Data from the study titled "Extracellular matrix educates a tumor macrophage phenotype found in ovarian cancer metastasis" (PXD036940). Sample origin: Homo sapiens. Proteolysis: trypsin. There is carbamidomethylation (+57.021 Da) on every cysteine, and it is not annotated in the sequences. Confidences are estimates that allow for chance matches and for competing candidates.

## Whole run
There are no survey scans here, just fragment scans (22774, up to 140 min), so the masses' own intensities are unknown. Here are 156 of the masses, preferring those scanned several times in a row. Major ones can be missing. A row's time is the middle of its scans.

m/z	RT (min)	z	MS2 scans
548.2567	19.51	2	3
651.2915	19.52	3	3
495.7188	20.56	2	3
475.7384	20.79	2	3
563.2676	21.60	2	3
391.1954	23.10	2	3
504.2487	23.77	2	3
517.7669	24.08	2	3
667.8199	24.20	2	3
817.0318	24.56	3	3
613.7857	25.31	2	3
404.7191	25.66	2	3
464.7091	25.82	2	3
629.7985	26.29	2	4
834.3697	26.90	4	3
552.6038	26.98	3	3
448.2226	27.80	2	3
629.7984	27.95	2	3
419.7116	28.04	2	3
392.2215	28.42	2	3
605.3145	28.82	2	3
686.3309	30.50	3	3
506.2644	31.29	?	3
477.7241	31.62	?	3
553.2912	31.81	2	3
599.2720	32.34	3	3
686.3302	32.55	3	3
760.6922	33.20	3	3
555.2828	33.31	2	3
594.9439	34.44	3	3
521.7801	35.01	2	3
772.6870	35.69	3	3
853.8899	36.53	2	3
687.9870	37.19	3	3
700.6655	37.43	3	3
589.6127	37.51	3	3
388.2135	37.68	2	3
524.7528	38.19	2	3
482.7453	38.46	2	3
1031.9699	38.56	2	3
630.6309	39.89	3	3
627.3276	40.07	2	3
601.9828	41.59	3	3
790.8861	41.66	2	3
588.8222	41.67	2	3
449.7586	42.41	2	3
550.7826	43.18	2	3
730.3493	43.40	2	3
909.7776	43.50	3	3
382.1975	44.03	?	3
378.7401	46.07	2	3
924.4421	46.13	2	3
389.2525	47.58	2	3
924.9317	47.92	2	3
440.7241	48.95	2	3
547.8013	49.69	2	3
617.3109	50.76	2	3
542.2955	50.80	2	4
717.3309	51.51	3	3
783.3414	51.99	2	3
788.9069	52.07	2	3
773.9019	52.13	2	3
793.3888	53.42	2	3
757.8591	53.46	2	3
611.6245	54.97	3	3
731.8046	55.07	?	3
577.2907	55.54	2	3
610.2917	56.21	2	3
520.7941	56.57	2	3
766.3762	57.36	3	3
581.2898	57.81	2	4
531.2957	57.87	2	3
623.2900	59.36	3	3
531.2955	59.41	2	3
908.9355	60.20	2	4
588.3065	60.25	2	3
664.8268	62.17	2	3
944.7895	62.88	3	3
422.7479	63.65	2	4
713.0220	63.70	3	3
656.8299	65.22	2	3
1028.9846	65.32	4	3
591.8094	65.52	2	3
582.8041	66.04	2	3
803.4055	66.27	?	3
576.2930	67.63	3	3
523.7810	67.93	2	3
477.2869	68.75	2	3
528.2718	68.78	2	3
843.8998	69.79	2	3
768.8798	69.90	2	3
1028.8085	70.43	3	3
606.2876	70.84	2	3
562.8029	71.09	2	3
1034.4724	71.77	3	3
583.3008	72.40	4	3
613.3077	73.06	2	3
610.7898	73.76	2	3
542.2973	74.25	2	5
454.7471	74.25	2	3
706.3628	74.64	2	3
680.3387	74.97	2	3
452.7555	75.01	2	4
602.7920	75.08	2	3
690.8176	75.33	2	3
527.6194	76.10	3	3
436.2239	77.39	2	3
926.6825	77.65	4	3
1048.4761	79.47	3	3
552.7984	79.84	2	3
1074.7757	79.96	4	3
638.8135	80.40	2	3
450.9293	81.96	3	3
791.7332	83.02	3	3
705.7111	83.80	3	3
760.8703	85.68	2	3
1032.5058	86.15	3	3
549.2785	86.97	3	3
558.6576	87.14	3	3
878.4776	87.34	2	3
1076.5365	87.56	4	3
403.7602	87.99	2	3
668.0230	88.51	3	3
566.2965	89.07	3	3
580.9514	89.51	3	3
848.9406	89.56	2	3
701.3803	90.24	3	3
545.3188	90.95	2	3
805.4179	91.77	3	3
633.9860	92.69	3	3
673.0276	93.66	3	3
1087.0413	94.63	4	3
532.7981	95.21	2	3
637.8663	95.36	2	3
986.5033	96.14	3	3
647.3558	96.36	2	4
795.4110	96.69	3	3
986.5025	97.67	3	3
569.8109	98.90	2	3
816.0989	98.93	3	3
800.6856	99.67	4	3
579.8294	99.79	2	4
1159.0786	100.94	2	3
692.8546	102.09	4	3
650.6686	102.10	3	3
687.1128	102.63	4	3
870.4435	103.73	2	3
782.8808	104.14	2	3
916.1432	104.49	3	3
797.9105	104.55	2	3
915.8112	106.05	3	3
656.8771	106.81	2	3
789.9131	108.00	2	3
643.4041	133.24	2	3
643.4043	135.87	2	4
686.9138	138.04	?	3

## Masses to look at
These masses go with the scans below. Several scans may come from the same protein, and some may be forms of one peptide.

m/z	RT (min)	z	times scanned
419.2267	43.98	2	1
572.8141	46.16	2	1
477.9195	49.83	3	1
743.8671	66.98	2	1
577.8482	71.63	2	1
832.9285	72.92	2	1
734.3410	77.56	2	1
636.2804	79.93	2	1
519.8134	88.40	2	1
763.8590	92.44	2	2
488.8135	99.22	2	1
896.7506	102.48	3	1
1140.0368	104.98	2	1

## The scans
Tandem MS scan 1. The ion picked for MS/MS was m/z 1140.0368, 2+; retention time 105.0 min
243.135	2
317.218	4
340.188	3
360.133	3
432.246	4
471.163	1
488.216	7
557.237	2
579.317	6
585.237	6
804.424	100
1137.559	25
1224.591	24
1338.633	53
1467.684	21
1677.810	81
Assigned peaks:
- 317.218: y3 +GLK
- 432.246: y4 +D
- 579.317: y5 +F
- 804.424: y8 +PGA
- 1137.559: y11 +GFE
- 1224.591: y12 +S
- 1338.633: y13 +N
- 1467.684: y14 +E
- 1677.810: y16 +PL
- 243.135: b2 +IE
- 488.216: b5 +MGG
- 585.237: b6-NH3
- 340.188: int. PLE
- 360.133: int. MGGN
Putative peptide: IEMGGNPLENSGFEPGAFDGLK
Confidence: 99%
Other contenders: -

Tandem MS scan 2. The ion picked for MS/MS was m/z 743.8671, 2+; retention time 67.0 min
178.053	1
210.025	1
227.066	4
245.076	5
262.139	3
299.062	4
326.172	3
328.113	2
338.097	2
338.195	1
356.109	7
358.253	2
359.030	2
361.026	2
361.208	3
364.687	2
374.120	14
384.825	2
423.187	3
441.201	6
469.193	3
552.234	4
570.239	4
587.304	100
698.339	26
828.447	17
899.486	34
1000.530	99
Assigned peaks:
- 262.139: y2 +DK
- 361.208: y3 +V
- 587.304: y5 +PE
- 828.447: y7 +LQ
- 899.486: y8 +A
- 1000.530: y9 +T
- 245.076: b2 +ED
- 374.120: b3 +E
- 698.339: y6-NH3
- 227.066: b2-H2O
- 356.109: b3-H2O
- 469.193: b4-H2O
- 570.239: b5-H2O
- 326.172: int. PEV
- 441.201: int. PEVD
Putative peptide: EDEITALQPEVDK
Confidence: 99%
Other contenders: -

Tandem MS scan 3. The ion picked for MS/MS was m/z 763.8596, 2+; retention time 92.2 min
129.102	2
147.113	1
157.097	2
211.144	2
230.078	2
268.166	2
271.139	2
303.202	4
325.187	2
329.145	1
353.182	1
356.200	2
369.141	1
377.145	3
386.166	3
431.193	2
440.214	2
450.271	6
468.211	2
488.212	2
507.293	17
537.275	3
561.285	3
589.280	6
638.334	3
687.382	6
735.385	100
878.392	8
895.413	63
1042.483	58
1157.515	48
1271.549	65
Assigned peaks:
- 147.113: y1 +K
- 303.202: y3 +GV
- 450.271: y4 +F
- 507.293: y5 +G
- 638.334: y6 +M
- 735.385: y7 +P
- 895.413: y8 +C
- 1042.483: y9 +F
- 1157.515: y10 +D
- 1271.549: y11 +N
- 157.097: b2 +VG
- 878.392: y8-NH3
- 353.182: b4-NH3
- 468.211: b5-NH3
- 129.102: a2
- 230.078: int. ND
- 271.139: int. GVN
- 329.145: int. VND
- 377.145: int. NDF
- 386.166: int. GVND
- 589.280: int. PMGFGV
Putative peptide: VGVNDFCPMGFGVK
Confidence: 99%
Other contenders: -

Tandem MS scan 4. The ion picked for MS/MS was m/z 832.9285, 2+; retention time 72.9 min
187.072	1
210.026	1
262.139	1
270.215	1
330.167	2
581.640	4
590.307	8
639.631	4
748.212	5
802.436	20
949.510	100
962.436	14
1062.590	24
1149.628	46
Assigned peaks:
- 262.139: y2 +DK
- 802.436: y7
- 949.510: y8 +F
- 1062.590: y9 +I
- 1149.628: y10 +S
- 187.072: b2 +GE
- 330.167: int. LN[Deamidated]T
Putative peptide: GELN[Deamidated]TSIFSSRPIDK
Confidence: 90%
Other contenders: -

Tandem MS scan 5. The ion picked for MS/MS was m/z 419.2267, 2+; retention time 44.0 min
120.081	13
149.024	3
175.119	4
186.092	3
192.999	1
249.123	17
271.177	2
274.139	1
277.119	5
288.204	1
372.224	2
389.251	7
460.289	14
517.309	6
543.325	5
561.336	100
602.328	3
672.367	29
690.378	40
Assigned peaks:
- 175.119: y1 +R
- 288.204: y2 +L
- 389.251: y3 +T
- 460.289: y4 +A
- 561.336: y5 +T
- 690.378: y6 +E
- 277.119: b2 +FE
- 271.177: y2-NH3
- 372.224: y3-NH3
- 543.325: y5-H2O
- 672.367: y6-H2O
- 249.123: a2
- 274.139: int. TAT
- 120.081: imm(F)
Putative peptide: FETATLR
Confidence: 99%
Other contenders: -

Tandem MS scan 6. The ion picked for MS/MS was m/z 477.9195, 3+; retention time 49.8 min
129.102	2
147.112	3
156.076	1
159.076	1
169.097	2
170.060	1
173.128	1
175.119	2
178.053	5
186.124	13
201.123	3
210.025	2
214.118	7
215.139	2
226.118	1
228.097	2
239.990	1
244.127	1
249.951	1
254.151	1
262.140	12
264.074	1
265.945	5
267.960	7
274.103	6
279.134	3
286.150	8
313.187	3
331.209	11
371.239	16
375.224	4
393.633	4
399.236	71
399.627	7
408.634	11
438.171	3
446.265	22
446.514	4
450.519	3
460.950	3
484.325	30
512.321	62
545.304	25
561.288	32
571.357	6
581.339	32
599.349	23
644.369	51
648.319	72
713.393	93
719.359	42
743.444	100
Assigned peaks:
- 147.112: y1 +K
- 262.140: y2 +D
- 375.224: y3 +L
- 446.265: y4 +A
- 561.288: y5 +D
- 648.319: y6 +S
- 719.359: y7 +A
- 286.150: b2 +RE
- 399.236: b3 +L
- 512.321: b4 +I
- 599.349: b5 +S
- 713.393: b6 +N
- 129.102: y1-H2O
- 244.127: y2-H2O
- 581.339: b5-H2O
- 371.239: a3
- 484.325: a4
- 571.357: a5
- 159.076: int. AS
- 173.128: int. IS-CO
- 201.123: int. IS
- 274.103: int. ASD
Putative peptide: RELISNASDALDK
Confidence: 99%
Other contenders: -

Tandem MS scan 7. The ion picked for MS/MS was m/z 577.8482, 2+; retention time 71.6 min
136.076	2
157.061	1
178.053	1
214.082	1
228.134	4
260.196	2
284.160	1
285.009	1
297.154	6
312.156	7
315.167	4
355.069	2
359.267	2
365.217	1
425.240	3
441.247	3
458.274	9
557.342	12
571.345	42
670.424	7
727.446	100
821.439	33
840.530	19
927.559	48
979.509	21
Assigned peaks:
- 458.274: y4
- 557.342: y5 +V
- 670.424: y6 +I
- 727.446: y7 +G
- 840.530: y8 +I
- 927.559: y9 +S
- 228.134: b2 +IN
- 315.167: b3 +S
- 441.247: y4-NH3
- 297.154: b3-H2O
- 284.160: int. VPS
Putative peptide: INSIGIVPSVR
Confidence: 99%
Other contenders: -

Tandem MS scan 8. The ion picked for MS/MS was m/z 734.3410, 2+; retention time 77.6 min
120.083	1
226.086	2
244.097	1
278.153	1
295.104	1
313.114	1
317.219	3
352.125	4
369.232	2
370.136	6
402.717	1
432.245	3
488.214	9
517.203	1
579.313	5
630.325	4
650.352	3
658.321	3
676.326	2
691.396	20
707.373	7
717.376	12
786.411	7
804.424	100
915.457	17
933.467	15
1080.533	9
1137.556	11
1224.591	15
Relative to scan 1, the neutral mass is about 811.39 Da lighter. Recurring here: that scan's y3, y4, y5, y8, y11 and y12.
Assigned peaks:
- 317.219: y3 +GLK
- 432.245: y4 +D
- 579.313: y5 +F
- 650.352: y6 +A
- 707.373: y7 +G
- 804.424: y8 +P
- 402.717: y8^2
- 933.467: y9 +E
- 1080.533: y10 +F
- 1137.556: y11 +G
- 1224.591: y12 +S
- 786.411: y8-H2O
- 915.457: y9-H2O
- 313.114: b3-H2O
- 370.136: b4-H2O
- 517.203: b5-H2O
- 488.214: int. PGAFD
- 120.083: imm(F)
Putative peptide: ENSGFEPGAFDGLK
Confidence: 99%
Other contenders: -

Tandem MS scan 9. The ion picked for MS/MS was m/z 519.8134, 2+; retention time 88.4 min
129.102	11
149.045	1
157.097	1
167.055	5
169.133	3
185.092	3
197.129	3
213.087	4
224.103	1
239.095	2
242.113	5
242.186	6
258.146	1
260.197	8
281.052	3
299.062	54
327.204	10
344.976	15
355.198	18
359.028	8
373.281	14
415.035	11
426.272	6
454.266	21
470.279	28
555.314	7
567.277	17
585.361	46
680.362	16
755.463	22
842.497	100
Assigned peaks:
- 260.197: y2 +KL
- 373.281: y3 +L
- 585.361: y5 +PD
- 755.463: y7 +GL
- 842.497: y8 +S
- 470.279: y9^2 +P
- 197.129: b2 +VP
- 454.266: b5 +SGL
- 242.186: y2-H2O
- 169.133: a2
- 426.272: a5
- 157.097: int. PS-CO
- 185.092: int. PS
- 213.087: int. PD
- 224.103: int. PSG-H2O
- 242.113: int. PSG
- 258.146: int. SGL
- 355.198: int. PSGL
- 567.277: int. PSGLPD
Putative peptide: VPSGLPDLKL
Confidence: 99%
Other contenders: -

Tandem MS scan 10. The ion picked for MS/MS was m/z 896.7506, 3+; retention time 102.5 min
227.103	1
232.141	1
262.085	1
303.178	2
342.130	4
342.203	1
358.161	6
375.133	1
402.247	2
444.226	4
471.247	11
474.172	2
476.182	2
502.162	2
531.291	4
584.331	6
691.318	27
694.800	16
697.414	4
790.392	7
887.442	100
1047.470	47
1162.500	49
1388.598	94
Assigned peaks:
- 232.141: y2 +GR
- 303.178: y3 +A
- 402.247: y4 +V
- 531.291: y5 +E
- 691.318: y6 +C
- 790.392: y7 +V
- 887.442: y8 +P
- 444.226: y8^2
- 1047.470: y9 +C
- 1162.500: y10 +D
- 1388.598: y12 +PE
- 694.800: y12^2
- 342.203: b3 +ILD
- 471.247: b4 +E
- 584.331: b5 +L
- 697.414: b6 +L
- 227.103: int. PE
- 262.085: int. TC
- 342.130: int. DPE
- 358.161: int. LDE
- 375.133: int. CVD
- 476.182: int. TCVD
- 502.162: int. PEDC
Putative peptide: ILDELLQTCVDPEDCPVCEVAGR
Confidence: 99%
Other contenders: -

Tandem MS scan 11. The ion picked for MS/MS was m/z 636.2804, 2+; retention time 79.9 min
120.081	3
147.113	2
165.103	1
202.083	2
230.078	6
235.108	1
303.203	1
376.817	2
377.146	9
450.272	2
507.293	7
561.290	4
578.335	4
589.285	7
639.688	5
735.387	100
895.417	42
Against scan 3, the neutral mass is about 255.16 Da lighter. The peaks in common include that scan's y1, y3, y4, y5, y7 and y8.
Assigned peaks:
- 147.113: y1 +K
- 303.203: y3 +GV
- 450.272: y4 +F
- 507.293: y5 +G
- 735.387: y7 +PM
- 895.417: y8 +C
- 230.078: b2 +ND
- 377.146: b3 +F
- 202.083: a2
- 589.285: int. PMGFGV
- 120.081: imm(F)
Putative peptide: NDFCPMGFGVK
Confidence: 99%
Other contenders: -

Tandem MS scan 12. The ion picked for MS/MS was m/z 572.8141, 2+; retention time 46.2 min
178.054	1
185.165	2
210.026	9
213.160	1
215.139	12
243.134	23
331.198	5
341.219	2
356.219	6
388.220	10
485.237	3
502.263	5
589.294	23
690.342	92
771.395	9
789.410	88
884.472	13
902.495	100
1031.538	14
Assigned peaks:
- 331.198: y3 +PSK
- 388.220: y4 +G
- 502.263: y5 +N
- 589.294: y6 +S
- 690.342: y7 +T
- 789.410: y8 +V
- 902.495: y9 +I
- 1031.538: y10 +E
- 243.134: b2 +LE
- 356.219: b3 +I
- 485.237: y5-NH3
- 771.395: y8-H2O
- 215.139: a2
- 185.165: int. IV-CO
- 213.160: int. IV
Putative peptide: LEIVTSNGPSK
Confidence: 99%
Other contenders: -

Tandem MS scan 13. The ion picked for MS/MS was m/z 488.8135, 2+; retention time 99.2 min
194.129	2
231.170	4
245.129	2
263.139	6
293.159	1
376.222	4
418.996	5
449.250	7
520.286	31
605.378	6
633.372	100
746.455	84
Assigned peaks:
- 231.170: y2 +LV
- 633.372: b5
- 746.455: b6 +L
- 605.378: a5
Putative peptide: YRLLSLLV
Confidence: 55%
Other contenders: something else, probability 45%

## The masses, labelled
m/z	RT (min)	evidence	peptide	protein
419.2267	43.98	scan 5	FETATLR	HSP90B1
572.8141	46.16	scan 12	LEIVTSNGPSK	CMA1
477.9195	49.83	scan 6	RELISNASDALDK	HSP90B1 (or a close relative)
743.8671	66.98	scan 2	EDEITALQPEVDK	NT5E
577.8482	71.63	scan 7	INSIGIVPSVR	PCYOX1
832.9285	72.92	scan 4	GELN[Deamidated]TSIFSSRPIDK	PCYOX1
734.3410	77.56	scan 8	ENSGFEPGAFDGLK	BGN
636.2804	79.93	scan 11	NDFCPMGFGVK	BGN
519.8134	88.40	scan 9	VPSGLPDLKL	BGN
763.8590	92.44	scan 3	VGVNDFCPMGFGVK	BGN
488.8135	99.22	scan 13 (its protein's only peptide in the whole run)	YRLLSLLV (uncertain)	SYNE1, if the peptide is right (rests on one peptide)
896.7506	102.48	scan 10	ILDELLQTCVDPEDCPVCEVAGR	VWF
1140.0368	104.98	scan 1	IEMGGNPLENSGFEPGAFDGLK	BGN

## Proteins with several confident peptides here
- Scans 1, 3, 8, 9 and 11: 5 peptides of Biglycan (BGN, P21810). These scans cover residues 188-209, 292-301 and 315-328 of its 368 residues.
- Scans 4 and 7: 2 peptides of Prenylcysteine oxidase 1 (PCYOX1, Q9UHG3). These scans cover residues 350-364 and 380-390 of its 505 residues.
- Scans 5 and 6: 2 peptides of Endoplasmin (HSP90B1, P14625). These scans cover residues 102-114 and 718-724 of its 803 residues. 1 of the peptides could also come from a close relative.